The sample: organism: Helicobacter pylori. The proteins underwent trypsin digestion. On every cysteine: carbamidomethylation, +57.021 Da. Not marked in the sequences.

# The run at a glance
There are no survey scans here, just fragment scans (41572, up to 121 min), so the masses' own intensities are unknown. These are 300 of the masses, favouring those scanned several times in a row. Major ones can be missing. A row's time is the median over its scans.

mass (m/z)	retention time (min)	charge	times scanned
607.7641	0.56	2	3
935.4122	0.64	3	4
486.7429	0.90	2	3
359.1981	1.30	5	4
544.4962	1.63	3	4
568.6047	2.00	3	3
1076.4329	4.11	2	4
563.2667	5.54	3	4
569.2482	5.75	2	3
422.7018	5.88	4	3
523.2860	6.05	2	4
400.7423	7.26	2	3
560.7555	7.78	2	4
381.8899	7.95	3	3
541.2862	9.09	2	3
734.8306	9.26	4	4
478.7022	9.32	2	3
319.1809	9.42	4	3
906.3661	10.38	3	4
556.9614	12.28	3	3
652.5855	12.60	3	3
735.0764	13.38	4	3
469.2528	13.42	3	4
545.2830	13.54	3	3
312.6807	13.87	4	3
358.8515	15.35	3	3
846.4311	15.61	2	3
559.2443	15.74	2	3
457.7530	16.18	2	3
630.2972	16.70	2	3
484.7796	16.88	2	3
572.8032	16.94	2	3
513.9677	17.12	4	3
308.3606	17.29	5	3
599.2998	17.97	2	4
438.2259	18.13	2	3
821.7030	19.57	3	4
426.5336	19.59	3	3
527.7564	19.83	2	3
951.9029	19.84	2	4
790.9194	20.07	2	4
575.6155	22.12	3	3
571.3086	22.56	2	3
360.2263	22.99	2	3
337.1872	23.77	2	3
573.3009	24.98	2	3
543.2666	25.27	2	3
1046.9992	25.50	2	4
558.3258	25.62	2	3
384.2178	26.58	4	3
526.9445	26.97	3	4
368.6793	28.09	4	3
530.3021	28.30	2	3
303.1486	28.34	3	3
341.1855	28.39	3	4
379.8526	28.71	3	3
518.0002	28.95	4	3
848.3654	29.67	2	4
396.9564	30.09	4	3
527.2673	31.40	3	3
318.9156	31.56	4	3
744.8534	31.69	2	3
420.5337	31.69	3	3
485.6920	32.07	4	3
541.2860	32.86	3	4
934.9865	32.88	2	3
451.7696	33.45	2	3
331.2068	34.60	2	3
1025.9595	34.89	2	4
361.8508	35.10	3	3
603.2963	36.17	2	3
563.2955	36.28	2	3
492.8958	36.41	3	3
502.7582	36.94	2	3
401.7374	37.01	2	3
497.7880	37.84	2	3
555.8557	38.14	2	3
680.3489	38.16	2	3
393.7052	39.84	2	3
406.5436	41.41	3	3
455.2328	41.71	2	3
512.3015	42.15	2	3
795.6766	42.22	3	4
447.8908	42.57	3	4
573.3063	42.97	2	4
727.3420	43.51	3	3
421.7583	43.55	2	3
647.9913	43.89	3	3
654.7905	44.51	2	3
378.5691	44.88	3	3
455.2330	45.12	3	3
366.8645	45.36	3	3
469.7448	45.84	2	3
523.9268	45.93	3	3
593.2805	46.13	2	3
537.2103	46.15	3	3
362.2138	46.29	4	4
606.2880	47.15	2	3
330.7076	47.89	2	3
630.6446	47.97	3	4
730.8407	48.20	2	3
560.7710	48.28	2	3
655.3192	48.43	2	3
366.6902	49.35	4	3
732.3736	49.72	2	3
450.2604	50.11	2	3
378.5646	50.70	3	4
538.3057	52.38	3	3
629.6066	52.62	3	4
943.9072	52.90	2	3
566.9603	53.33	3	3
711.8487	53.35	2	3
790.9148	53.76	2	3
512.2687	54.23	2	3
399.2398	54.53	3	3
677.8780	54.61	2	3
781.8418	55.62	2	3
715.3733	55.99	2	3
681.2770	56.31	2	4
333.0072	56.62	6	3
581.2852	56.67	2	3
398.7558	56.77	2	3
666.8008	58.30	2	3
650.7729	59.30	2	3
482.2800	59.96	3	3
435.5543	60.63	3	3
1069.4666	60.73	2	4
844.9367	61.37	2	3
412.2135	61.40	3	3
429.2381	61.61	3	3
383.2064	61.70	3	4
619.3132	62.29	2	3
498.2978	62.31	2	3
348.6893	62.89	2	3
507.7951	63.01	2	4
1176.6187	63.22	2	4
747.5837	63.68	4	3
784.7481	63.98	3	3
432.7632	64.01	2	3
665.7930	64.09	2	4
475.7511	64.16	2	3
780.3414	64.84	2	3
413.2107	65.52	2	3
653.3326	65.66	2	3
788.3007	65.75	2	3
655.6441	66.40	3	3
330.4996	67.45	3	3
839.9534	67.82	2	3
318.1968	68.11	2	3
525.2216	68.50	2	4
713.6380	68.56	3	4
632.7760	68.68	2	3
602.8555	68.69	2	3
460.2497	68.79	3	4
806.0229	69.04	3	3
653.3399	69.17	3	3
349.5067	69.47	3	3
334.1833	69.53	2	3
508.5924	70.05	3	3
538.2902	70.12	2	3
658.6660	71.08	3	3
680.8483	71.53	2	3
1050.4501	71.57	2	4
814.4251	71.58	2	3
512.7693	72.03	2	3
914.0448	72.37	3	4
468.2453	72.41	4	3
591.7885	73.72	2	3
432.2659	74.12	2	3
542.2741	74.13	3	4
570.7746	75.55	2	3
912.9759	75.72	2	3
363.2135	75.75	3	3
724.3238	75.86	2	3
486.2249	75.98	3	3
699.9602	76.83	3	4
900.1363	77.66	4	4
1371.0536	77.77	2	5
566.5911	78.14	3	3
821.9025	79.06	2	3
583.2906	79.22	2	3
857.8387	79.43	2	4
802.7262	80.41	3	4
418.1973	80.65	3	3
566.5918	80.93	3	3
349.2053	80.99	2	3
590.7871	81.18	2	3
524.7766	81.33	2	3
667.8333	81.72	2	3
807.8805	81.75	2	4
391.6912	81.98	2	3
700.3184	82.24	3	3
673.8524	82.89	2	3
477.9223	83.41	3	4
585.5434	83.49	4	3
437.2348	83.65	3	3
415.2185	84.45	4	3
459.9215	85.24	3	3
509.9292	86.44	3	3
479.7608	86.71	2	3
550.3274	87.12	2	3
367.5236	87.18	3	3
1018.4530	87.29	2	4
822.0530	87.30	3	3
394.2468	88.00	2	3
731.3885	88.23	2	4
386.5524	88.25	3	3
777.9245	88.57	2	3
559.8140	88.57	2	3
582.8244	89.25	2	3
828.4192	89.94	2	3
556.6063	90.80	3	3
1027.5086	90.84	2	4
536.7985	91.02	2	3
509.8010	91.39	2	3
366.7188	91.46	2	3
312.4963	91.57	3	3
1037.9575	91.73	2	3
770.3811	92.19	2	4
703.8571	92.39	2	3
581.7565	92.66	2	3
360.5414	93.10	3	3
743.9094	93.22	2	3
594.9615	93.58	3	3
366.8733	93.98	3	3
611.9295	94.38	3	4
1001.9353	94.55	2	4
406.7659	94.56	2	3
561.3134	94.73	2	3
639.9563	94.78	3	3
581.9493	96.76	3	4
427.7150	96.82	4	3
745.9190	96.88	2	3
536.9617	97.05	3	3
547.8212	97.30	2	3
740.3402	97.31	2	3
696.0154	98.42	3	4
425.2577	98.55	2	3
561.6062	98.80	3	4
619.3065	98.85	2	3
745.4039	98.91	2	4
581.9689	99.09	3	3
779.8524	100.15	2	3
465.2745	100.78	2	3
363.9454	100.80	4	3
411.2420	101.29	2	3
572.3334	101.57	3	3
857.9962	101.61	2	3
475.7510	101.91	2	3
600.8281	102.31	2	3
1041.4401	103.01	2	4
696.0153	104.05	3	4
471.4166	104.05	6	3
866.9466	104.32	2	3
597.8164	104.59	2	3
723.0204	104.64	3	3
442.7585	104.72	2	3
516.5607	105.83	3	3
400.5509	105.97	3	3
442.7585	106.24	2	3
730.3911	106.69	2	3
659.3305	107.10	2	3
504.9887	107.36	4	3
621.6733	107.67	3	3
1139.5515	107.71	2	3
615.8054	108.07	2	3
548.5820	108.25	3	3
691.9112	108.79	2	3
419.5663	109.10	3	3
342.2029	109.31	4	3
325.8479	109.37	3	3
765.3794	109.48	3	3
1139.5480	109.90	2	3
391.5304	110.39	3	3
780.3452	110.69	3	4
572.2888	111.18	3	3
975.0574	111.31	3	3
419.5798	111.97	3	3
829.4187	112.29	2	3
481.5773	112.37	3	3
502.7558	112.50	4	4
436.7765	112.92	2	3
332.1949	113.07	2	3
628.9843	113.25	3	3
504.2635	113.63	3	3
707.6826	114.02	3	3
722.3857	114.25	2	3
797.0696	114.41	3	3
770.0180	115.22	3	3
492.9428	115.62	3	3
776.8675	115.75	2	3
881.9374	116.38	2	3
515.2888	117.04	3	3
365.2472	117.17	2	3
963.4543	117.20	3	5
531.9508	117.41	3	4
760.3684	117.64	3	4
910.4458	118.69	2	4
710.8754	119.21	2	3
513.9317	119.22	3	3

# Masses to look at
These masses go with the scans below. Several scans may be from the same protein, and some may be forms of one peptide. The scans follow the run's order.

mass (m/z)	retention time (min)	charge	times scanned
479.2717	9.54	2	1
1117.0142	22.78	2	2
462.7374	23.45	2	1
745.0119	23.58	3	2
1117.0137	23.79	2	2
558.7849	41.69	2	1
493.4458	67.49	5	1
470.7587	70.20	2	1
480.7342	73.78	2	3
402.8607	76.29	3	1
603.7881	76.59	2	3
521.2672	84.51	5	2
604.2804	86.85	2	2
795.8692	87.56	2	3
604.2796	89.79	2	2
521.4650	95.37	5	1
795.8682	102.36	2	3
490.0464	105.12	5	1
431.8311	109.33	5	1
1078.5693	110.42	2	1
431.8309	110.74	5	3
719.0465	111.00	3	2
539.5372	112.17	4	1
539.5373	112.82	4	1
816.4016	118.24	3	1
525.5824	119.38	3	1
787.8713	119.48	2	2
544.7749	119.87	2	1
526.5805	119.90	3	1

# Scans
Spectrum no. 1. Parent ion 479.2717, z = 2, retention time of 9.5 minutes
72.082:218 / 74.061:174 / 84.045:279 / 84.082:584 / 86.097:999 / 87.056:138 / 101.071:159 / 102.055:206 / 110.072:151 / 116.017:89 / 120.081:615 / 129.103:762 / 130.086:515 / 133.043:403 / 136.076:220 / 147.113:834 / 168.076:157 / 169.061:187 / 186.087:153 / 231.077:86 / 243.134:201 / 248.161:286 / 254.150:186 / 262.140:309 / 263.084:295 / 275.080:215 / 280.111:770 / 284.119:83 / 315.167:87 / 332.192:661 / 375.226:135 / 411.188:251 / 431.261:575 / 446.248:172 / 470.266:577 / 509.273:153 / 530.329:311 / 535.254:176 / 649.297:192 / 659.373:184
Annotated peaks: 86.097 (imm. L/I), 147.113 (y1), 129.103 (y1-H2O), 332.192 (y3), 84.082 (imm. K-NH3), 470.266 (precursor-H2O++), 431.261 (y4), 130.086 (y1-NH3), 530.329 (y5), 84.045 (imm. E-H2O), 411.188 (b4-NH3), 72.082 (imm. V), 102.055 (imm. E), 243.134 (int. LE), 169.061 (b2-NH3), 659.373 (y6), 101.071 (a1), 168.076 (b2-H2O), 186.087 (b2), 509.273 (b5-H2O), 315.167 (y3-NH3)
Peptide call: QGLEVVGQK
Match probability: 0.99
Source protein: Peptidase (AA977_02435, A0A1A9HDN1)

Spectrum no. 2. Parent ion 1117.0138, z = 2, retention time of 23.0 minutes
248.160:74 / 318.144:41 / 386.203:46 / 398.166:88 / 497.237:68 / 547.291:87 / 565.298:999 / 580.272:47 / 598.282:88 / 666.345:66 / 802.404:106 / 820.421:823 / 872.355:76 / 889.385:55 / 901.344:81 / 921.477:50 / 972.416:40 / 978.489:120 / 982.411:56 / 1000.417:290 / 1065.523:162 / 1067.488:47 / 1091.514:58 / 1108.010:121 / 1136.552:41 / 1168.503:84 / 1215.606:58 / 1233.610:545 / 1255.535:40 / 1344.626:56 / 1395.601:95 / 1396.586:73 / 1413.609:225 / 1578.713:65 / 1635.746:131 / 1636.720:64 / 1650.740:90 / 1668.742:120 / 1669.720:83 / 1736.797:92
Annotated peaks: 565.298 (y5), 820.421 (y8), 1233.610 (y13), 1000.417 (b10), 1413.609 (b15), 1065.523 (y11), 1635.746 (y17), 1108.010 (precursor-H2O++), 1668.742 (b18), 978.489 (y10), 802.404 (y8-H2O), 1395.601 (b15-H2O), 1736.797 (y18), 598.282 (b6), 398.166 (int. PDGQ), 547.291 (y5-H2O), 1168.503 (b12), 872.355 (b9), 248.160 (y2), 1396.586 (b15-NH3), 497.237 (b5), 666.345 (y6), 1578.713 (y16), 1215.606 (y13-H2O), 982.411 (b10-H2O), 1344.626 (y14-NH3), 921.477 (y9), 1067.488 (y22++), 580.272 (b6-H2O), 318.144 (int. PGY), 1136.552 (y12), 972.416 (a10), 1255.535 (b13)
Peptide call: VPDGQTGGCQPASGTPGTPGYTK
Match probability: 0.99
Source protein: Outer membrane protein (B0X41_01985, A0AB36KDL6)

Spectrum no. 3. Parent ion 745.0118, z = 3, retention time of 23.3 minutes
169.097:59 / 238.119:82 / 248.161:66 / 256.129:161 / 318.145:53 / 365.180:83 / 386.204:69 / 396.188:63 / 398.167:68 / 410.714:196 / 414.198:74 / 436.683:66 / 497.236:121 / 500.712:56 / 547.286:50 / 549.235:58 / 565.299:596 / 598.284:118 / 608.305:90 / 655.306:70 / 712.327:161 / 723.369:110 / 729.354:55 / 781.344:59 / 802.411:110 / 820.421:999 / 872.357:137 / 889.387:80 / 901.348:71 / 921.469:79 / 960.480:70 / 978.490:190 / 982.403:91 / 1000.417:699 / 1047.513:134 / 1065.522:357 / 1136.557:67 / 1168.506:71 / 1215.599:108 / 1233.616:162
Same neutral mass as scan 2, in a different charge state and at about the same time. The peaks in common include scan 2's y2, y5, y8, y9, y10, y11, y12 and y13.
Annotated peaks: 820.421 (y8), 1000.417 (b10), 565.299 (y5), 1065.522 (y11), 410.714 (y8++), 978.490 (y10), 1233.616 (y13), 256.129 (int. PAS), 712.327 (b8), 872.357 (b9), 1047.513 (y11-H2O), 497.236 (b5), 598.284 (b6), 802.411 (y8-H2O), 723.369 (y7), 1215.599 (y13-H2O), 982.403 (b10-H2O), 608.305 (y13-H2O++), 238.119 (int. PAS-H2O), 921.469 (y9), 414.198 (int. PASGT), 1168.506 (b12), 655.306 (b7), 960.480 (y10-H2O), 398.167 (int. PDGQ), 1136.557 (y12), 248.161 (y2), 781.344 (y16-NH3++), 169.097 (int. PA), 318.145 (int. PGY), 547.286 (y5-H2O)
Peptide call: VPDGQTGGCQPASGTPGTPGYTK
Match probability: 0.95
Source protein: Outer membrane protein (B0X41_01985, A0AB36KDL6)

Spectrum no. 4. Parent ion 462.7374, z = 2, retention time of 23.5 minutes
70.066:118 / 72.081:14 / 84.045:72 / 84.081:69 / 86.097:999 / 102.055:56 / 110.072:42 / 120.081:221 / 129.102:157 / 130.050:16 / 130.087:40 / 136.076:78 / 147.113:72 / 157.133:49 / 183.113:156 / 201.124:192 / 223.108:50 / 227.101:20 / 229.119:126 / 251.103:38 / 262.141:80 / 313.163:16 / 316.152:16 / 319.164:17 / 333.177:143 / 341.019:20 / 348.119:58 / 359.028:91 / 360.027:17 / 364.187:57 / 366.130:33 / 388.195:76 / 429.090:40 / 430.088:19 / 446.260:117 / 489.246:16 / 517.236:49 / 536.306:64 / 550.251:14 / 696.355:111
Annotated peaks: 86.097 (imm. L/I), 201.124 (a2), 129.102 (y1-H2O), 333.177 (y3), 229.119 (b2), 446.260 (y4), 696.355 (y6), 262.141 (y2), 136.076 (imm. Y), 147.113 (y1), 84.081 (imm. K-NH3), 348.119 (int. DSY-H2O), 364.187 (int. SYL), 223.108 (int. SY-CO), 130.087 (y1-NH3), 251.103 (int. SY), 366.130 (int. DSY), 316.152 (b3)
Peptide call: LDSYLADK
Match probability: 0.99
Source protein: Peptidase (AA977_02435, A0A1A9HDN1)

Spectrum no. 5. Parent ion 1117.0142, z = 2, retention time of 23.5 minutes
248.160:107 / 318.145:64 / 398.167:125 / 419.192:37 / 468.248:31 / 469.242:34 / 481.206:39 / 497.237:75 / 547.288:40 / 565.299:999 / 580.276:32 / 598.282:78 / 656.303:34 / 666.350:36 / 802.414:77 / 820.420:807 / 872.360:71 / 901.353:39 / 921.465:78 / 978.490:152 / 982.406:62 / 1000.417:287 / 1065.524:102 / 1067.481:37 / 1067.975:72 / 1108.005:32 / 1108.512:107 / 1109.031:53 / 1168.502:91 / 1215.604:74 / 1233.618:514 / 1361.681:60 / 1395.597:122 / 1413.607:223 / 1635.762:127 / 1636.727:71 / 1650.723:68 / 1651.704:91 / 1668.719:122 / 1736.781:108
The same neutral mass as scan 3, at another charge and at about the same time. Recurring here: scan 3's b12, y2, y5, y8, y9, y10, y11 and y13.
Annotated peaks: 565.299 (y5), 820.420 (y8), 1233.618 (y13), 1000.417 (b10), 1413.607 (b15), 978.490 (y10), 1635.762 (y17), 398.167 (int. PDGQ), 1668.719 (b18), 1395.597 (b15-H2O), 1736.781 (y18), 1108.512 (precursor-NH3++), 248.160 (y2), 1065.524 (y11), 1168.502 (b12), 1651.704 (b18-NH3), 598.282 (b6), 921.465 (y9), 802.414 (y8-H2O), 497.237 (b5), 1215.604 (y13-H2O), 1067.975 (y22++ M+1), 872.360 (b9), 1650.723 (b18-H2O), 318.145 (int. PGY), 982.406 (b10-H2O), 1361.681 (y14), 547.288 (y5-H2O), 1067.481 (y22++), 419.192 (int. TPGY), 666.350 (y6), 469.242 (a5), 1108.005 (precursor-H2O++), 580.276 (b6-H2O), 468.248 (y4)
Peptide call: VPDGQTGGCQPASGTPGTPGYTK
Match probability: 0.99
Source protein: Outer membrane protein (B0X41_01985, A0AB36KDL6)

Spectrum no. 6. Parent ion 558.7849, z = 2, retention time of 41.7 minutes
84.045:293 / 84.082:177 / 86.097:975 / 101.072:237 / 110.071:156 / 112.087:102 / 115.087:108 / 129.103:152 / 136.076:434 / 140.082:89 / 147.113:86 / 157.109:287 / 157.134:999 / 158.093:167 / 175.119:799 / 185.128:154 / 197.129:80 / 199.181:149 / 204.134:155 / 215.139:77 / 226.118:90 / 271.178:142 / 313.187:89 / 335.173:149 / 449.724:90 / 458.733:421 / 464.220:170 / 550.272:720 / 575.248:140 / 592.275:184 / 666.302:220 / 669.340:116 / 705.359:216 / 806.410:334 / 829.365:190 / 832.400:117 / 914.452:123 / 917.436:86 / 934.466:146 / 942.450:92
Annotated peaks: 86.097 (imm. L/I), 175.119 (y1), 550.272 (precursor-NH3++), 136.076 (imm. Y), 84.045 (imm. Q-NH3), 157.109 (y1-H2O), 101.072 (imm. Q), 666.302 (b5), 829.365 (b6), 158.093 (y1-NH3), 335.173 (y5++), 271.178 (y2-NH3), 914.452 (a7), 832.400 (y6), 669.340 (y5), 112.087 (imm. R-NH3), 942.450 (b7)
Peptide call: RQYSMYLR
Match probability: 0.99
Source protein: Outer membrane protein (B0X41_01985, A0AB36KDL6)

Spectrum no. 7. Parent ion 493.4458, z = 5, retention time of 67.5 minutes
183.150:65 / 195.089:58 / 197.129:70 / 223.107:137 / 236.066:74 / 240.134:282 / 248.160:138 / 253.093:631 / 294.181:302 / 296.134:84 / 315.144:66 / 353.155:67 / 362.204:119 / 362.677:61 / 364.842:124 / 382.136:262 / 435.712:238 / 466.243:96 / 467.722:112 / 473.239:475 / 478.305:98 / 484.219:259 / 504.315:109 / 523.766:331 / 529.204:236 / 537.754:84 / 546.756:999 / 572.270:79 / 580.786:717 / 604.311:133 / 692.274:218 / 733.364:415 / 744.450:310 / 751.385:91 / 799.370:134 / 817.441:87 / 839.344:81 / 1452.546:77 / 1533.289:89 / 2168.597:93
Annotated peaks: 546.756 (b10++), 580.786 (y10++), 473.239 (b9++), 733.364 (b7-H2O), 523.766 (y9++), 248.160 (y2), 604.311 (y16+++), 364.842 (b10+++), 362.204 (y3), 466.243 (b5), 751.385 (b7), 296.134 (b3), 537.754 (b10-H2O++), 572.270 (y10-NH3++), 353.155 (b4), 195.089 (int. GH)
Peptide call: TGHGIWVHGM[+15.9949]PLNGDRNELNTK selected as M+1
Match probability: 0.99
Source protein: Peptidase (AA977_02435, A0A1A9HDN1)

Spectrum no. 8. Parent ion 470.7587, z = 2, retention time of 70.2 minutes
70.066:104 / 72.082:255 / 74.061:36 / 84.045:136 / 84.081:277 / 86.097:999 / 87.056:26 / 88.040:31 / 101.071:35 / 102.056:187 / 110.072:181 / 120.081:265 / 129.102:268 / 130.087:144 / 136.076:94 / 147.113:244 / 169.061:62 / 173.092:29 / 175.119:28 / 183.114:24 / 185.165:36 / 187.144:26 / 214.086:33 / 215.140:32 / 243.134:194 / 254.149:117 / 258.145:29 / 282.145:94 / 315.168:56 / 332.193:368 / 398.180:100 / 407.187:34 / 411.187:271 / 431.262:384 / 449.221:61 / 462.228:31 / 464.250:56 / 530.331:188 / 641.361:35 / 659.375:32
Relative to scan 1, the neutral mass is about 17.03 Da lighter. The peaks in common include that scan's y1, y3, y4, y5 and y6. Shifted by that mass: scan 1's b2 to 169.061.
Annotated peaks: 86.097 (imm. L/I), 431.262 (y4), 332.193 (y3), 84.081 (imm. K-NH3), 411.187 (b4), 129.102 (y1-H2O), 72.082 (imm. V), 147.113 (y1), 243.134 (int. LE), 530.331 (y5), 102.056 (imm. E), 130.087 (y1-NH3), 84.045 (a1), 254.149 (a3), 282.145 (b3), 169.061 (b2), 315.168 (y3-NH3), 641.361 (y6-H2O), 101.071 (imm. Q), 215.140 (int. LE-CO), 659.375 (y6), 258.145 (y2-NH3)
Peptide call: [-17.0265]-QGLEVVGQK
Match probability: 0.99
Source protein: Peptidase (AA977_02435, A0A1A9HDN1)

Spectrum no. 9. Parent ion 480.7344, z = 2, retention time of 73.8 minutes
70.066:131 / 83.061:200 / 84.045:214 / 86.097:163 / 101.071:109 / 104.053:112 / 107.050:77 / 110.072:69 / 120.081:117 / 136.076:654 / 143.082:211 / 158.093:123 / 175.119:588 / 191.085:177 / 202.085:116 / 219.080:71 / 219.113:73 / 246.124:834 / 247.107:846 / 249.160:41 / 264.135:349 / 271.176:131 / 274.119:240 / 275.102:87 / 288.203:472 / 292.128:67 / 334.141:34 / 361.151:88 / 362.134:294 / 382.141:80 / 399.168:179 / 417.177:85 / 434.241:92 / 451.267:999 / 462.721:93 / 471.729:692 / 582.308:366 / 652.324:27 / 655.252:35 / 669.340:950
Annotated peaks: 451.267 (y3), 669.340 (y5), 471.729 (precursor-H2O++), 136.076 (imm. Y), 175.119 (y1), 288.203 (y2), 582.308 (y4), 264.135 (a2), 362.134 (b3-NH3), 274.119 (b2-H2O), 84.045 (imm. Q-NH3), 191.085 (int. SM-CO), 86.097 (imm. L/I), 271.176 (y2-NH3), 158.093 (y1-NH3), 104.053 (imm. M), 101.071 (a1), 434.241 (y3-NH3), 361.151 (b3-H2O), 275.102 (b2-NH3), 382.141 (int. YSM), 219.080 (int. SM), 292.128 (b2), 655.252 (b5-H2O)
Peptide call: QYSMYLR
Match probability: 0.99
Source protein: Outer membrane protein (B0X41_01985, A0AB36KDL6)

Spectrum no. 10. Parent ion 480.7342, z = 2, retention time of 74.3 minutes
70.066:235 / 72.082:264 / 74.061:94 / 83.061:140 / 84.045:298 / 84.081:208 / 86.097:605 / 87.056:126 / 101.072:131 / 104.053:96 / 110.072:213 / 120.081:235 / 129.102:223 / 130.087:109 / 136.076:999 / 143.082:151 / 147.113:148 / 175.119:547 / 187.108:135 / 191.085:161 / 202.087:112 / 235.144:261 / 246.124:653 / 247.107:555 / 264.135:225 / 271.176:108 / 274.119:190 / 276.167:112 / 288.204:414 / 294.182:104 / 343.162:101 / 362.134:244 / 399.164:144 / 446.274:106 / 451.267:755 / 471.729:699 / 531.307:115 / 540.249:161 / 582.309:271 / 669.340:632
The same precursor as scan 9. Recurring here: that scan's y1, y2, y3, y4 and y5.
Annotated peaks: 136.076 (imm. Y), 451.267 (y3), 471.729 (precursor-H2O++), 669.340 (y5), 86.097 (imm. L/I), 175.119 (y1), 288.204 (y2), 84.045 (imm. Q-NH3), 582.309 (y4), 362.134 (b3-NH3), 264.135 (a2), 274.119 (b2-H2O), 101.072 (a1), 271.176 (y2-NH3), 104.053 (imm. M)
Peptide call: QYSMYLR
Match probability: 0.99
Source protein: Outer membrane protein (B0X41_01985, A0AB36KDL6)

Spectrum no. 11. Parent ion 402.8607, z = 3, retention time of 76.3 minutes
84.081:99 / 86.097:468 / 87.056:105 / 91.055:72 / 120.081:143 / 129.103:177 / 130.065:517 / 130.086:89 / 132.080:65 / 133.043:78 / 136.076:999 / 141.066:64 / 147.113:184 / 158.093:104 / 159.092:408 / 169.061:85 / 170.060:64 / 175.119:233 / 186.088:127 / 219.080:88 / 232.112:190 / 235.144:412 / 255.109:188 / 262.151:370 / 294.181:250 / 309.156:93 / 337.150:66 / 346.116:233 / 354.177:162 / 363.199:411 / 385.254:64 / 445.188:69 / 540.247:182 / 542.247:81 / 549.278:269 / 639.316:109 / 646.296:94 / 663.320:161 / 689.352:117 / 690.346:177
Annotated peaks: 363.199 (y3), 159.092 (imm. W), 262.151 (y2), 549.278 (y4), 175.119 (y1), 346.116 (b3), 663.320 (y5), 186.088 (b2), 87.056 (imm. N), 158.093 (a2), 646.296 (y5-NH3), 169.061 (b2-NH3), 133.043 (imm. C(cam)), 445.188 (b4)
Peptide call: ANCVVNWTSR
Match probability: 0.99
Source protein: Outer membrane protein (B0X41_01985, A0AB36KDL6)

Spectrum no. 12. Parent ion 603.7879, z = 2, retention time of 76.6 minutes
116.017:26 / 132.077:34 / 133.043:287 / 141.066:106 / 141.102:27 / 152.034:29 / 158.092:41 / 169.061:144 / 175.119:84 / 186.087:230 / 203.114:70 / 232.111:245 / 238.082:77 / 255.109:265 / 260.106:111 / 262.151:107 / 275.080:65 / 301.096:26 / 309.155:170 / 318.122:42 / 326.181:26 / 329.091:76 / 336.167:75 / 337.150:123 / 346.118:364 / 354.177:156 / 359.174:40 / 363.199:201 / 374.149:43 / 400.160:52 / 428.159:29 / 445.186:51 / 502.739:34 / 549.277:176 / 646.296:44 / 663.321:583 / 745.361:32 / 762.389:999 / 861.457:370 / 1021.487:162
The same neutral mass as scan 11, at another charge and at about the same time. Recurring here: that scan's b2, b3, b4, y1, y2, y3, y4 and y5.
Annotated peaks: 762.389 (y6), 663.321 (y5), 861.457 (y7), 346.118 (b3), 133.043 (imm. C(cam)), 232.111 (int. CV-CO), 186.087 (b2), 363.199 (y3), 549.277 (y4), 1021.487 (y8), 169.061 (b2-NH3), 260.106 (int. CV), 262.151 (y2), 175.119 (y1), 329.091 (b3-NH3), 275.080 (int. NC), 445.186 (b4), 646.296 (y5-NH3), 374.149 (int. NCV), 318.122 (a3), 158.092 (a2), 359.174 (int. CVV), 502.739 (y8-NH3++), 745.361 (y6-NH3), 428.159 (b4-NH3)
Peptide call: ANCVVNWTSR
Match probability: 0.99
Source protein: Outer membrane protein (B0X41_01985, A0AB36KDL6)

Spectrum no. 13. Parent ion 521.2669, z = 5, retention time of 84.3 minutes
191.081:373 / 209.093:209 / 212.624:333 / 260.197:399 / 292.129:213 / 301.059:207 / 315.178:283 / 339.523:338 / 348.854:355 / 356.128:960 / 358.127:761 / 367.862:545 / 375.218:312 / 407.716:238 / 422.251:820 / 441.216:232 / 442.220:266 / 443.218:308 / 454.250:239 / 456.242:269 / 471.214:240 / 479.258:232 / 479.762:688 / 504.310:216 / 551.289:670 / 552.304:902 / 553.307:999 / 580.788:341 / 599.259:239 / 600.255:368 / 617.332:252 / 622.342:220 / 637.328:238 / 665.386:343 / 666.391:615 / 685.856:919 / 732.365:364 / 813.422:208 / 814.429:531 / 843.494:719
Annotated peaks: 685.856 (y12++), 551.289 (b10++), 367.862 (b10+++), 348.854 (b9+++), 580.788 (y10++), 315.178 (b3), 454.250 (b8++), 637.328 (y11++), 622.342 (b6)
Peptide call: RTGHGIWVHGMPLNGDRNELNTK
Match probability: 0.90
Source protein: Peptidase (AA977_02435, A0A1A9HDN1)

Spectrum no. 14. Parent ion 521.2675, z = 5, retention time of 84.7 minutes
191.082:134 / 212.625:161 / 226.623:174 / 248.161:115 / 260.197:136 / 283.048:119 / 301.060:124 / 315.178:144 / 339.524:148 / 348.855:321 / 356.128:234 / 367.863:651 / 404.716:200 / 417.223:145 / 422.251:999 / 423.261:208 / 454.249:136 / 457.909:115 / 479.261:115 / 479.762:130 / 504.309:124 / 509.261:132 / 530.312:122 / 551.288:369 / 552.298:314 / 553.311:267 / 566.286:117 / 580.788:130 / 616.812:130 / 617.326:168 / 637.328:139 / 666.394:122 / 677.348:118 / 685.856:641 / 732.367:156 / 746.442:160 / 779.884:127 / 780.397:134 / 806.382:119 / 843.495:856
The same precursor as scan 13 and at about the same time. Recurring here: that scan's b3, b8++, b9+++, b10++, b10+++, y10++, y11++ and y12++.
Annotated peaks: 367.863 (b10+++), 685.856 (y12++), 551.288 (b10++), 348.855 (b9+++), 404.716 (b7++), 226.623 (b4++), 315.178 (b3), 637.328 (y11++), 454.249 (b8++), 509.261 (b5), 580.788 (y10++), 616.812 (b11++), 779.884 (y14++), 677.348 (y12-NH3++), 248.161 (y2)
Peptide call: RTGHGIWVHGMPLNGDRNELNTK
Match probability: 0.99
Source protein: Peptidase (AA977_02435, A0A1A9HDN1)

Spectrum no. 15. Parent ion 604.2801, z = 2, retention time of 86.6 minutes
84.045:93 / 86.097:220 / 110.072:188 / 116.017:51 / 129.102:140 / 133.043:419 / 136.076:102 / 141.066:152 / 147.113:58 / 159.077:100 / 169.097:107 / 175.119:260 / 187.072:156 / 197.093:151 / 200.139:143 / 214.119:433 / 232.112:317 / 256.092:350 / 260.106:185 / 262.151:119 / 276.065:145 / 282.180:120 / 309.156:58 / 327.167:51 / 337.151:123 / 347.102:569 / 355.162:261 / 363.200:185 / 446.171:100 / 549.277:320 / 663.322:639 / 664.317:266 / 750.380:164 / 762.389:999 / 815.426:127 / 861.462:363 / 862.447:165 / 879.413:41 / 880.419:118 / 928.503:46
Annotated peaks: 133.043 (imm. C(cam)), 549.277 (y4), 664.317 (y5), 175.119 (y1), 363.200 (y3), 862.447 (y7), 262.151 (y2)
Peptide call: ANCVVDWTSR
Match probability: 0.99
Source protein: Outer membrane protein (B0X41_01985, A0AB36KDL6) (or a close relative)

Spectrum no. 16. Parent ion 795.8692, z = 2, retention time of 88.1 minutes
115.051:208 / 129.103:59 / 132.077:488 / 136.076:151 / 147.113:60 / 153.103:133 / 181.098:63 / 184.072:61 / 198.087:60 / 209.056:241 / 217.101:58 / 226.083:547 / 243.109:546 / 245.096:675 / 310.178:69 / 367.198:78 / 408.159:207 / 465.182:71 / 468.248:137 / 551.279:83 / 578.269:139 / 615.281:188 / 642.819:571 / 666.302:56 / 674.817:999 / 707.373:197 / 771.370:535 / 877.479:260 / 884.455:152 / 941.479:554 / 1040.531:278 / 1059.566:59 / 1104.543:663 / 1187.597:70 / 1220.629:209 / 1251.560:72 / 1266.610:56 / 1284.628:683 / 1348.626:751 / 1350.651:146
Annotated peaks: 674.817 (y12++), 1348.626 (y12), 1284.628 (y12-CH4SO), 245.096 (int. PM[+15.9949]), 1104.543 (y10), 642.819 (y12-CH4SO++), 941.479 (y9), 226.083 (b2-NH3), 243.109 (b2), 771.370 (y7), 877.479 (y9-CH4SO), 408.159 (int. PM[+15.9949]Y), 707.373 (y7-CH4SO), 615.281 (y5), 884.455 (y8), 136.076 (imm. Y), 578.269 (int. PM[+15.9949]YGL), 468.248 (y4), 551.279 (y5-CH4SO), 367.198 (y3), 465.182 (int. PM[+15.9949]YG), 310.178 (y2), 147.113 (y1), 129.103 (y1-H2O), 217.101 (int. PM[+15.9949]-CO), 666.302 (y12-NH3++)
Peptide call: NQPM[+15.9949]YGLGVM[+15.9949]TGYK
Match probability: 0.99
Source protein: Outer membrane protein (B0X41_01985, A0AB36KDL6)

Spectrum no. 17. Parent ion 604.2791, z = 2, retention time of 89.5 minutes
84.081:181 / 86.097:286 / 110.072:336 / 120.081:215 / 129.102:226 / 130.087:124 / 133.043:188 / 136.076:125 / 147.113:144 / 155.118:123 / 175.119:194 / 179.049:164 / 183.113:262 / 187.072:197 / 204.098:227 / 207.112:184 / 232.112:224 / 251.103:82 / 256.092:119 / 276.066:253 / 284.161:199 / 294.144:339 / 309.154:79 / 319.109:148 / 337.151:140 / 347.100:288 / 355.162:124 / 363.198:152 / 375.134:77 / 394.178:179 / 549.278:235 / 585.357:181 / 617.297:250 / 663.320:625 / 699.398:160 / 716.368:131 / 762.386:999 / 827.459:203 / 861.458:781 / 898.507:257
Compared with scan 12, the neutral mass is about 0.98 Da heavier. Recurring here: that scan's y1, y3, y4, y5, y6 and y7. Shifted by that mass: that scan's b2 to 187.072, b3 to 347.100.
Annotated peaks: 762.386 (y6), 861.458 (y7), 663.320 (y5), 347.100 (b3), 549.278 (y4), 187.072 (b2), 175.119 (y1), 133.043 (imm. C(cam)), 363.198 (y3), 319.109 (a3), 375.134 (int. N[+0.9840]CV)
Peptide call: AN[+0.9840]CVVNWTSR
Match probability: 0.98
Source protein: Outer membrane protein (B0X41_01985, A0AB36KDL6)

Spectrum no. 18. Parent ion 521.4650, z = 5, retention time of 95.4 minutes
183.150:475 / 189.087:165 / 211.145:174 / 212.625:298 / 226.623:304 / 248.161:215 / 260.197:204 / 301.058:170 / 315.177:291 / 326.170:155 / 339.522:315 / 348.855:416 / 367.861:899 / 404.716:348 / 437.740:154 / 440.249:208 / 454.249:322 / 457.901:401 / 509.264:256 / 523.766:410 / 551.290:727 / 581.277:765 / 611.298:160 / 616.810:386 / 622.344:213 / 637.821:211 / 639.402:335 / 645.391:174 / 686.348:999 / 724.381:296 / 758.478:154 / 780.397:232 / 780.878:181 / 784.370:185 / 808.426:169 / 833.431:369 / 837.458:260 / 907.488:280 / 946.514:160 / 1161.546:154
Compared with scan 14, this peptide measures about 0.99 Da heavier. Recurring here: that scan's b5, b7++, b8++, b9+++, b10++, b10+++, b11++ and y2. Shifted by that mass, divided by the ion's charge: scan 14's y10++ to 581.277, y11++ to 637.821, y12++ to 686.348.
Annotated peaks: 686.348 (y12++), 367.861 (b10+++), 581.277 (y10++), 551.290 (b10++), 183.150 (int. PL-CO), 348.855 (b9+++), 523.766 (y9++), 457.901 (y12+++), 616.810 (b11++), 404.716 (b7++), 454.249 (b8++), 226.623 (b4++), 315.177 (b3), 907.488 (b8), 509.264 (b5), 248.161 (y2), 622.344 (b6), 637.821 (y11++), 211.145 (int. PL), 808.426 (b7), 326.170 (int. PLN[+0.9840]), 437.740 (y7++), 1161.546 (y10)
Peptide call: RTGHGIWVHGMPLN[+0.9840]GDRNELNTK
Match probability: 0.95
Source protein: Peptidase (AA977_02435, A0A1A9HDN1)

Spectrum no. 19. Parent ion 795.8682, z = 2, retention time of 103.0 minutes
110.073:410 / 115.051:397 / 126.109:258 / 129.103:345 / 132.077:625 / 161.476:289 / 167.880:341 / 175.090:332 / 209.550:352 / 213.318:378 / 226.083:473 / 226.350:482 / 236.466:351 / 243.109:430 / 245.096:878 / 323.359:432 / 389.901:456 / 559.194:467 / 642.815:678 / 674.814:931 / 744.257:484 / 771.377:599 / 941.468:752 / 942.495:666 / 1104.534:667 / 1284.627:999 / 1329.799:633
Same precursor as scan 16, but 15 min later. The peaks in common include scan 16's b2, y7, y9, y10 and y12++.
Annotated peaks: 1284.627 (y12-CH4SO), 674.814 (y12++), 941.468 (y9), 642.815 (y12-CH4SO++), 1104.534 (y10), 771.377 (y7), 226.083 (b2-NH3), 243.109 (b2)
Peptide call: NQPM[+15.9949]YGLGVM[+15.9949]TGYK
Match probability: 0.90
Source protein: Outer membrane protein (B0X41_01985, A0AB36KDL6)

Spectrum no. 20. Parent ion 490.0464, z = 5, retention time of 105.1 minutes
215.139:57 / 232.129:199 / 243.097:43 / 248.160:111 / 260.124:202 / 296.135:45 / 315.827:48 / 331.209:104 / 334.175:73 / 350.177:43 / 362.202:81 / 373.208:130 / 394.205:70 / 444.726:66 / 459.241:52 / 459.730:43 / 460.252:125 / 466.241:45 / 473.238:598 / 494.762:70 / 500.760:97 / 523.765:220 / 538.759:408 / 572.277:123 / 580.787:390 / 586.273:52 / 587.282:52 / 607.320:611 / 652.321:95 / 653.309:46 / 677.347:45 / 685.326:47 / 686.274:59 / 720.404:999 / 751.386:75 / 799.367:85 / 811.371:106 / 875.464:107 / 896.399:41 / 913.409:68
Relative to scan 13, the neutral mass is about 156.10 Da lighter. Shared peaks include scan 13's y10++. Shifted by that mass, divided by the ion's charge: that scan's b6 to 466.241 (b5 here), b10++ to 473.238 (b9++ here), b10+++ to 315.827 (b9+++ here).
Annotated peaks: 473.238 (b9++), 538.759 (b10++), 580.787 (y10++), 523.765 (y9++), 572.277 (y10-NH3++), 248.160 (y2), 652.321 (b6), 362.202 (y3), 751.386 (b7), 444.726 (b8++), 587.282 (b11++), 315.827 (b9+++), 677.347 (y12-NH3++), 296.135 (b3), 466.241 (b5)
Peptide call: TGHGIWVHGMPLNGDRNELNTK
Match probability: 0.99
Source protein: Peptidase (AA977_02435, A0A1A9HDN1)

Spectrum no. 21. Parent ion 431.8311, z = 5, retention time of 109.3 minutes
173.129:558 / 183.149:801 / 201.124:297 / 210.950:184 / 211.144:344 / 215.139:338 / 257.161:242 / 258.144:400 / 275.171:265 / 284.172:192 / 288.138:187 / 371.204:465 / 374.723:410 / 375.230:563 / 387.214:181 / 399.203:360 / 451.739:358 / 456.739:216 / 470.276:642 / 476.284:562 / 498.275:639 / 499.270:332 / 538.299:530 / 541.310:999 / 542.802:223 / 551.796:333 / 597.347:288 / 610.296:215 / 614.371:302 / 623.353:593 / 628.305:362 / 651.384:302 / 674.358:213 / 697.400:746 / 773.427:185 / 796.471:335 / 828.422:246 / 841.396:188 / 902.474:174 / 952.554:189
Annotated peaks: 258.144 (y2-NH3), 451.739 (y8++), 551.796 (y10++), 499.270 (y9-H2O++), 275.171 (y2), 257.161 (y2-H2O), 674.358 (y6), 773.427 (y7), 387.214 (y7++), 902.474 (y8)
Peptide call: HEKNGAFVGISLEVGRADQK
Match probability: 0.90
Source protein: Outer membrane protein (B0X41_01985, A0AB36KDL6)

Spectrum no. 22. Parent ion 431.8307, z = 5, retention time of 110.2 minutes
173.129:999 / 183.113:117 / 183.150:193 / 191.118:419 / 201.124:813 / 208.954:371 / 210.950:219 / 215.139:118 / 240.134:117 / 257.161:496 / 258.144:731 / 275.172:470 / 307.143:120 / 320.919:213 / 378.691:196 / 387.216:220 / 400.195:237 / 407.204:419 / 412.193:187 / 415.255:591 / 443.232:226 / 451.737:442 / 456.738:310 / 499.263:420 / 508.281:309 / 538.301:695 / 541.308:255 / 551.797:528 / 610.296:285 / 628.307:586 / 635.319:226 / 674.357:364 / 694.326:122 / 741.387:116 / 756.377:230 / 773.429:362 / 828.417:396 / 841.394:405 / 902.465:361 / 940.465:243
The same precursor as scan 21. Recurring here: scan 21's y2, y6, y7, y7++, y8, y8++ and y10++.
Annotated peaks: 258.144 (y2-NH3), 551.797 (y10++), 257.161 (y2-H2O), 275.172 (y2), 451.737 (y8++), 674.357 (y6), 773.429 (y7), 902.465 (y8), 508.281 (y9++), 940.465 (b9), 400.195 (int. GRAD), 443.232 (y4-H2O), 387.216 (y7++), 741.387 (b14++)
Peptide call: HEKNGAFVGISLEVGRADQK
Match probability: 0.90
Source protein: Outer membrane protein (B0X41_01985, A0AB36KDL6)

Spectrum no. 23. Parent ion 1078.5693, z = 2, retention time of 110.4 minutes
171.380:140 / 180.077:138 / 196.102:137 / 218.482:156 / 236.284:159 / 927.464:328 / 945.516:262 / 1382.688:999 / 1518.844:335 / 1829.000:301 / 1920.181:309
Annotated peaks: 1382.688 (b13), 1518.844 (y14)
Peptide call: HEKNGAFVGISLEVGRADQK selected as M+1
Match probability: 0.35
Source protein: Outer membrane protein (B0X41_01985, A0AB36KDL6), if the peptide is right

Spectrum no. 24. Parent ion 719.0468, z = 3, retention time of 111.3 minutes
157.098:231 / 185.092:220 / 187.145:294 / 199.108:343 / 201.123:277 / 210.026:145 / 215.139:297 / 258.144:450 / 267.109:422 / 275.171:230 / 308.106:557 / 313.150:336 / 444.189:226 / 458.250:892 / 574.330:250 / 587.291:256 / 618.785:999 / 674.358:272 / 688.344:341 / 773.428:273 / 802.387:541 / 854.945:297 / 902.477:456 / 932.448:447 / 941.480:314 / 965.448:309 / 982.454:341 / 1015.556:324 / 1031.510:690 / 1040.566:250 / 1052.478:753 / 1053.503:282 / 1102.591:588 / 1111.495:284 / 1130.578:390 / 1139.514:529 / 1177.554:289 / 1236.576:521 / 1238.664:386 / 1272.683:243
Same neutral mass as scan 21, in a different charge state, but 2 min later. The peaks in common include scan 21's y2, y6, y7 and y8.
Annotated peaks: 1102.591 (y10), 902.477 (y8), 258.144 (y2-NH3), 267.109 (b2), 1015.556 (y9), 773.428 (y7), 674.358 (y6), 1272.683 (y12), 275.171 (y2)
Peptide call: HEKNGAFVGISLEVGRADQK
Match probability: 0.90
Source protein: Outer membrane protein (B0X41_01985, A0AB36KDL6)

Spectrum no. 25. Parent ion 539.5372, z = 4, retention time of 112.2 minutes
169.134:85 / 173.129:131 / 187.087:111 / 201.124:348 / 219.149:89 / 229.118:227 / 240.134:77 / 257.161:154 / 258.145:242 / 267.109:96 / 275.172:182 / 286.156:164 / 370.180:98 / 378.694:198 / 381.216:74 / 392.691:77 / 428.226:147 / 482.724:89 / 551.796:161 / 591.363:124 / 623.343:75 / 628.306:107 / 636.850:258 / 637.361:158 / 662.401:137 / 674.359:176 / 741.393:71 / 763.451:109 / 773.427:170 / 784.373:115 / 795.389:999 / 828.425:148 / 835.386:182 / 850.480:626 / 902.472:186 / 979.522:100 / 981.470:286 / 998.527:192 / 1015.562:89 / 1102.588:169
The same neutral mass as scan 21, at another charge, but 3 min later. Shared peaks include that scan's y2, y6, y7, y8 and y10++.
Annotated peaks: 636.850 (y12++), 258.145 (y2-NH3), 998.527 (y9-NH3), 902.472 (y8), 275.172 (y2), 674.359 (y6), 773.427 (y7), 1102.588 (y10), 551.796 (y10++), 257.161 (y2-H2O), 784.373 (b7), 267.109 (b2), 1015.562 (y9), 392.691 (b7++), 741.393 (b14++)
Peptide call: HEKNGAFVGISLEVGRADQK
Match probability: 0.90
Source protein: Outer membrane protein (B0X41_01985, A0AB36KDL6)

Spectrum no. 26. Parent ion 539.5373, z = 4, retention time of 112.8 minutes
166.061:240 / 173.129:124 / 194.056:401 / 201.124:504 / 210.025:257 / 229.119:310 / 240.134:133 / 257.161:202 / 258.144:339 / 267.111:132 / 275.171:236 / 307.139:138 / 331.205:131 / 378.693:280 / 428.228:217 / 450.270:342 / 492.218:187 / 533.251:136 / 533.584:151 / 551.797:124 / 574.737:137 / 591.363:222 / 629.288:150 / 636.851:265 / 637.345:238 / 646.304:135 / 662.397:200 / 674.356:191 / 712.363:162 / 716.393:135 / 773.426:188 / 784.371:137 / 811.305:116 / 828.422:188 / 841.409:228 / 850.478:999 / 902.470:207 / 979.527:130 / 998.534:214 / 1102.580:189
The same precursor as scan 25. The peaks in common include scan 25's b7, y2, y6, y7, y8, y10, y10++ and y12++.
Annotated peaks: 258.144 (y2-NH3), 636.851 (y12++), 275.171 (y2), 998.534 (y9-NH3), 902.470 (y8), 257.161 (y2-H2O), 674.356 (y6), 1102.580 (y10), 773.426 (y7), 492.218 (b4-NH3), 784.371 (b7), 267.111 (b2), 551.797 (y10++)
Peptide call: HEKNGAFVGISLEVGRADQK
Match probability: 0.90
Source protein: Outer membrane protein (B0X41_01985, A0AB36KDL6)

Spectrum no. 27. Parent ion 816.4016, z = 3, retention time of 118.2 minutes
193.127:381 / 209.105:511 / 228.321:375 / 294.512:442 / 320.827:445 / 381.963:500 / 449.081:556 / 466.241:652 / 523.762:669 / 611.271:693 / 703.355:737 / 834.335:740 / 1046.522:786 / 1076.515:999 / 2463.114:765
Annotated peaks: 1076.515 (b10), 1046.522 (y9), 523.762 (y9++), 466.241 (b5)
Peptide call: TGHGIWVHGMPLN[+0.9840]GDRNELNTK
Match probability: 0.60
Source protein: Peptidase (AA977_02435, A0A1A9HDN1), if the peptide is right

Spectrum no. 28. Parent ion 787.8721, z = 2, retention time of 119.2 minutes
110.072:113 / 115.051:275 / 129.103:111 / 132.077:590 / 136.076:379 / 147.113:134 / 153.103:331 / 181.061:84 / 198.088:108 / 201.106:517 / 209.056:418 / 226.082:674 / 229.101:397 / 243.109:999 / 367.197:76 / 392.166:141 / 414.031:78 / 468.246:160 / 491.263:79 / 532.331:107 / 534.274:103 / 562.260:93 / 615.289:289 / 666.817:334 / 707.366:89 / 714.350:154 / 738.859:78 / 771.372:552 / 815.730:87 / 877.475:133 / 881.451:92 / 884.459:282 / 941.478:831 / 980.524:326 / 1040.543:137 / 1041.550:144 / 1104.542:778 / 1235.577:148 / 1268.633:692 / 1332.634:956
Relative to scan 19, the neutral mass is about 15.99 Da lighter. Recurring here: scan 19's b2, y7, y9 and y10. Moved by the same mass, divided by the ion's charge: scan 19's y12++ to 666.817.
Annotated peaks: 243.109 (b2), 1332.634 (y12), 941.478 (y9), 1104.542 (y10), 1268.633 (y12-CH4SO), 226.082 (b2-NH3), 771.372 (y7), 201.106 (int. PM-CO), 229.101 (int. PM), 136.076 (imm. Y), 666.817 (y12++), 615.289 (y5), 884.459 (y8), 468.246 (y4), 714.350 (y6), 1235.577 (y11), 1041.550 (y10-CH4SO M+1), 392.166 (int. PMY), 1040.543 (y10-CH4SO), 147.113 (y1), 877.475 (y9-CH4SO), 129.103 (y1-H2O), 367.197 (y3)
Peptide call: NQPMYGLGVM[+15.9949]TGYK
Match probability: 0.99
Source protein: Outer membrane protein (B0X41_01985, A0AB36KDL6)

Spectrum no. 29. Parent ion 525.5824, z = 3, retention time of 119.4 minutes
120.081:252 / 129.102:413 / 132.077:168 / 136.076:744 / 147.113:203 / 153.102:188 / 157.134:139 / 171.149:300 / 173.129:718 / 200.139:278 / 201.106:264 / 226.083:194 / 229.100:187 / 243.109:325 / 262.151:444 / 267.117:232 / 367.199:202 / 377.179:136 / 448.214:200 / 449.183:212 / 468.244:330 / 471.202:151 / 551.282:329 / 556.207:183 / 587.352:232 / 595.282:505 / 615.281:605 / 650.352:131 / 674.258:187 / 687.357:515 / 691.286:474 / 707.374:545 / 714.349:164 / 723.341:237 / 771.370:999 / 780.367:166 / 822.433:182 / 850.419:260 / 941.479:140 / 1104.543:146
Same neutral mass as scan 28, in a different charge state and at about the same time. Shared peaks include that scan's y1, y3, y4, y5, y6, y7, y9 and y10.
Annotated peaks: 771.370 (y7), 136.076 (imm. Y), 615.281 (y5), 707.374 (y7-CH4SO), 691.286 (b6), 129.102 (y1-H2O), 468.244 (y4), 551.282 (y5-CH4SO), 243.109 (b2), 201.106 (int. PM-CO), 449.183 (int. PMYG), 147.113 (y1), 367.199 (y3), 226.083 (b2-NH3), 674.258 (b6-NH3), 229.100 (int. PM), 714.349 (y6), 471.202 (b4), 1104.543 (y10), 941.479 (y9), 650.352 (y6-CH4SO)
Peptide call: NQPMYGLGVM[+15.9949]TGYK
Match probability: 0.99
Source protein: Outer membrane protein (B0X41_01985, A0AB36KDL6)

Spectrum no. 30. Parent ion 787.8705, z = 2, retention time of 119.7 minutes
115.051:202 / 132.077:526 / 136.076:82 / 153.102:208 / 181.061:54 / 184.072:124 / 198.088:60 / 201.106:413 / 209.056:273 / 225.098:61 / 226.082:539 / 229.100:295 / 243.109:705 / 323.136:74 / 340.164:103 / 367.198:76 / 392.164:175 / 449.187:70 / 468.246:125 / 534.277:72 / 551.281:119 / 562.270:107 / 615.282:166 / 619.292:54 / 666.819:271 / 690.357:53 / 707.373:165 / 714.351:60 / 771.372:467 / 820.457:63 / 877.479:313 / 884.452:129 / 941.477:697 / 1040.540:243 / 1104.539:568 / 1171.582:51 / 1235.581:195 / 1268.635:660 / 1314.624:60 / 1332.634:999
Same neutral mass as scan 29, at another charge and at about the same time. Recurring here: that scan's b2, y3, y4, y5, y6, y7, y9 and y10.
Annotated peaks: 1332.634 (y12), 243.109 (b2), 941.477 (y9), 1268.635 (y12-CH4SO), 1104.539 (y10), 226.082 (b2-NH3), 771.372 (y7), 201.106 (int. PM-CO), 877.479 (y9-CH4SO), 229.100 (int. PM), 666.819 (y12++), 1040.540 (y10-CH4SO), 1235.581 (y11), 392.164 (int. PMY), 615.282 (y5), 707.373 (y7-CH4SO), 884.452 (y8), 468.246 (y4), 551.281 (y5-CH4SO), 562.270 (int. PMYGL), 340.164 (b3), 136.076 (imm. Y), 367.198 (y3), 323.136 (b3-NH3), 449.187 (int. PMYG), 820.457 (y8-CH4SO), 225.098 (b2-H2O), 714.351 (y6), 1314.624 (y12-H2O), 619.292 (int. PMYGLG), 1171.582 (y11-CH4SO)
Peptide call: NQPMYGLGVM[+15.9949]TGYK
Match probability: 0.99
Source protein: Outer membrane protein (B0X41_01985, A0AB36KDL6)

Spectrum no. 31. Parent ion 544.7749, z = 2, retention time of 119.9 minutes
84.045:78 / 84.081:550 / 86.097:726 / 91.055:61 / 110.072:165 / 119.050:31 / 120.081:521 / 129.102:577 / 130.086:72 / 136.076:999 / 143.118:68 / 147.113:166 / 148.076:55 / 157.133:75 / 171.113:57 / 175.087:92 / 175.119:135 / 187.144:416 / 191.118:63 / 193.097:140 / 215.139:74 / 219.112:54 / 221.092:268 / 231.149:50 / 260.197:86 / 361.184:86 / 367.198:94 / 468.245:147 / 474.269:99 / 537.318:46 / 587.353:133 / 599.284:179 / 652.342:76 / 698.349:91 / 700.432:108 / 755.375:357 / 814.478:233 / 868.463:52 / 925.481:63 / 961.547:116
Relative to scan 29, this peptide measures about 486.19 Da lighter. The peaks in common include that scan's y1, y3 and y4.
Annotated peaks: 136.076 (imm. Y), 86.097 (imm. L/I), 129.102 (y1-H2O), 84.081 (imm. K-NH3), 755.375 (y7), 221.092 (b2), 599.284 (y5), 147.113 (y1), 468.245 (y4), 193.097 (a2), 367.198 (y3), 698.349 (y6), 130.086 (y1-NH3), 143.118 (int. GL-CO), 925.481 (y9), 171.113 (int. GL), 868.463 (y8)
Peptide call: YGLGVMTGYK
Match probability: 0.99
Source protein: Outer membrane protein (B0X41_01985, A0AB36KDL6)

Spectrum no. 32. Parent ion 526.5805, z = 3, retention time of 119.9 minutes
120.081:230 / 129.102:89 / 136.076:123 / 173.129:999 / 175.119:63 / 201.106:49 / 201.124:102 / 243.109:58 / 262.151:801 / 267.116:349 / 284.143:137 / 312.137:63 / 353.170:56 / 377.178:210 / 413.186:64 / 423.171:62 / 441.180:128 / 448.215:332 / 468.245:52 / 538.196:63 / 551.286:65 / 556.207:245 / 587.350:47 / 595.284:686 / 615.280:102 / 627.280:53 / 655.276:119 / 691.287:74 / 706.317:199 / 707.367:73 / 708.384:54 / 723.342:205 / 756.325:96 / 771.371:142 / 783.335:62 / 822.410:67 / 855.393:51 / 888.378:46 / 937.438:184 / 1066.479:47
Annotated peaks: 377.178 (y7-H2O++), 771.371 (y7), 136.076 (imm. Y), 615.280 (y5), 129.102 (y1-H2O), 551.286 (y5-CH4SO), 468.245 (y4)
Peptide call: N[+0.9840]QPMYGLGVM[+15.9949]TGYK selected as M+2
Match probability: 0.30
Competing matches: NQPMYGLGVM[+15.9949]TGYK selected as M+3 (0.20); NQ[+0.9840]PMYGLGVM[+15.9949]TGYK selected as M+2 (0.05)
The 1 Da shift has two readings: isotope or deamidation.
Source protein: Outer membrane protein (B0X41_01985, A0AB36KDL6), if the peptide is right

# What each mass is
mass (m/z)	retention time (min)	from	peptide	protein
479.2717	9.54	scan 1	QGLEVVGQK	Peptidase (A0A1A9HDN1)
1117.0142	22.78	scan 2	VPDGQTGGCQPASGTPGTPGYTK	Outer membrane protein (A0AB36KDL6)
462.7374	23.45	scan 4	LDSYLADK	Peptidase (A0A1A9HDN1)
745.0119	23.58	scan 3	VPDGQTGGCQPASGTPGTPGYTK	Outer membrane protein (A0AB36KDL6)
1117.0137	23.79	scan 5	VPDGQTGGCQPASGTPGTPGYTK	Outer membrane protein (A0AB36KDL6)
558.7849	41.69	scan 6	RQYSMYLR	Outer membrane protein (A0AB36KDL6)
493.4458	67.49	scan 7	TGHGIWVHGM[+15.9949]PLNGDRNELNTK selected as M+1	Peptidase (A0A1A9HDN1)
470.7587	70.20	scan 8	[-17.0265]-QGLEVVGQK	Peptidase (A0A1A9HDN1)
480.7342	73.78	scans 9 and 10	QYSMYLR	Outer membrane protein (A0AB36KDL6)
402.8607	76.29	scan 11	ANCVVNWTSR	Outer membrane protein (A0AB36KDL6)
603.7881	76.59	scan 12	ANCVVNWTSR	Outer membrane protein (A0AB36KDL6)
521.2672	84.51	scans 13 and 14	RTGHGIWVHGMPLNGDRNELNTK	Peptidase (A0A1A9HDN1)
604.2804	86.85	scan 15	ANCVVDWTSR	Outer membrane protein (A0AB36KDL6) (or a close relative)
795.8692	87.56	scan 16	NQPM[+15.9949]YGLGVM[+15.9949]TGYK	Outer membrane protein (A0AB36KDL6)
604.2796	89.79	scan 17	AN[+0.9840]CVVNWTSR	Outer membrane protein (A0AB36KDL6)
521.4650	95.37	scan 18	RTGHGIWVHGMPLN[+0.9840]GDRNELNTK	Peptidase (A0A1A9HDN1)
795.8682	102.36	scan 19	NQPM[+15.9949]YGLGVM[+15.9949]TGYK	Outer membrane protein (A0AB36KDL6)
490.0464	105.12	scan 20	TGHGIWVHGMPLNGDRNELNTK	Peptidase (A0A1A9HDN1)
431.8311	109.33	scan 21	HEKNGAFVGISLEVGRADQK	Outer membrane protein (A0AB36KDL6)
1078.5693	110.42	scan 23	HEKNGAFVGISLEVGRADQK selected as M+1 (only a guess)	Outer membrane protein (A0AB36KDL6), if the peptide is right
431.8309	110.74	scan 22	HEKNGAFVGISLEVGRADQK	Outer membrane protein (A0AB36KDL6)
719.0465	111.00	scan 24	HEKNGAFVGISLEVGRADQK	Outer membrane protein (A0AB36KDL6)
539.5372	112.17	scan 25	HEKNGAFVGISLEVGRADQK	Outer membrane protein (A0AB36KDL6)
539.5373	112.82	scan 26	HEKNGAFVGISLEVGRADQK	Outer membrane protein (A0AB36KDL6)
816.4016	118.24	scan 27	TGHGIWVHGMPLN[+0.9840]GDRNELNTK (uncertain)	Peptidase (A0A1A9HDN1), if the peptide is right
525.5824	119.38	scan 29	NQPMYGLGVM[+15.9949]TGYK	Outer membrane protein (A0AB36KDL6)
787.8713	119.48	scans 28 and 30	NQPMYGLGVM[+15.9949]TGYK	Outer membrane protein (A0AB36KDL6)
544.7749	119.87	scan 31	YGLGVMTGYK	Outer membrane protein (A0AB36KDL6)
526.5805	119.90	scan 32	N[+0.9840]QPMYGLGVM[+15.9949]TGYK selected as M+2 (only a guess)	Outer membrane protein (A0AB36KDL6), if the peptide is right

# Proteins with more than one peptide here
- Scans 1, 4, 7, 8, 13, 14, 18 and 20: 4 peptides of Peptidase (AA977_02435, A0A1A9HDN1). These scans cover residues 34-50 and 155-177 of its 333 residues. Scan 27 may belong here too.
- Scans 2, 3, 5, 6, 9, 10, 11, 12, 15, 16, 17, 19, 21, 22, 24, 25, 26, 28, 29, 30 and 31: 8 peptides of Outer membrane protein (B0X41_01985, A0AB36KDL6). These scans cover residues 61-80, 105-137, 150-163 and 376-383 of its 388 residues. 1 of the peptides could also come from a close relative. Scans 23 and 32 may belong here too.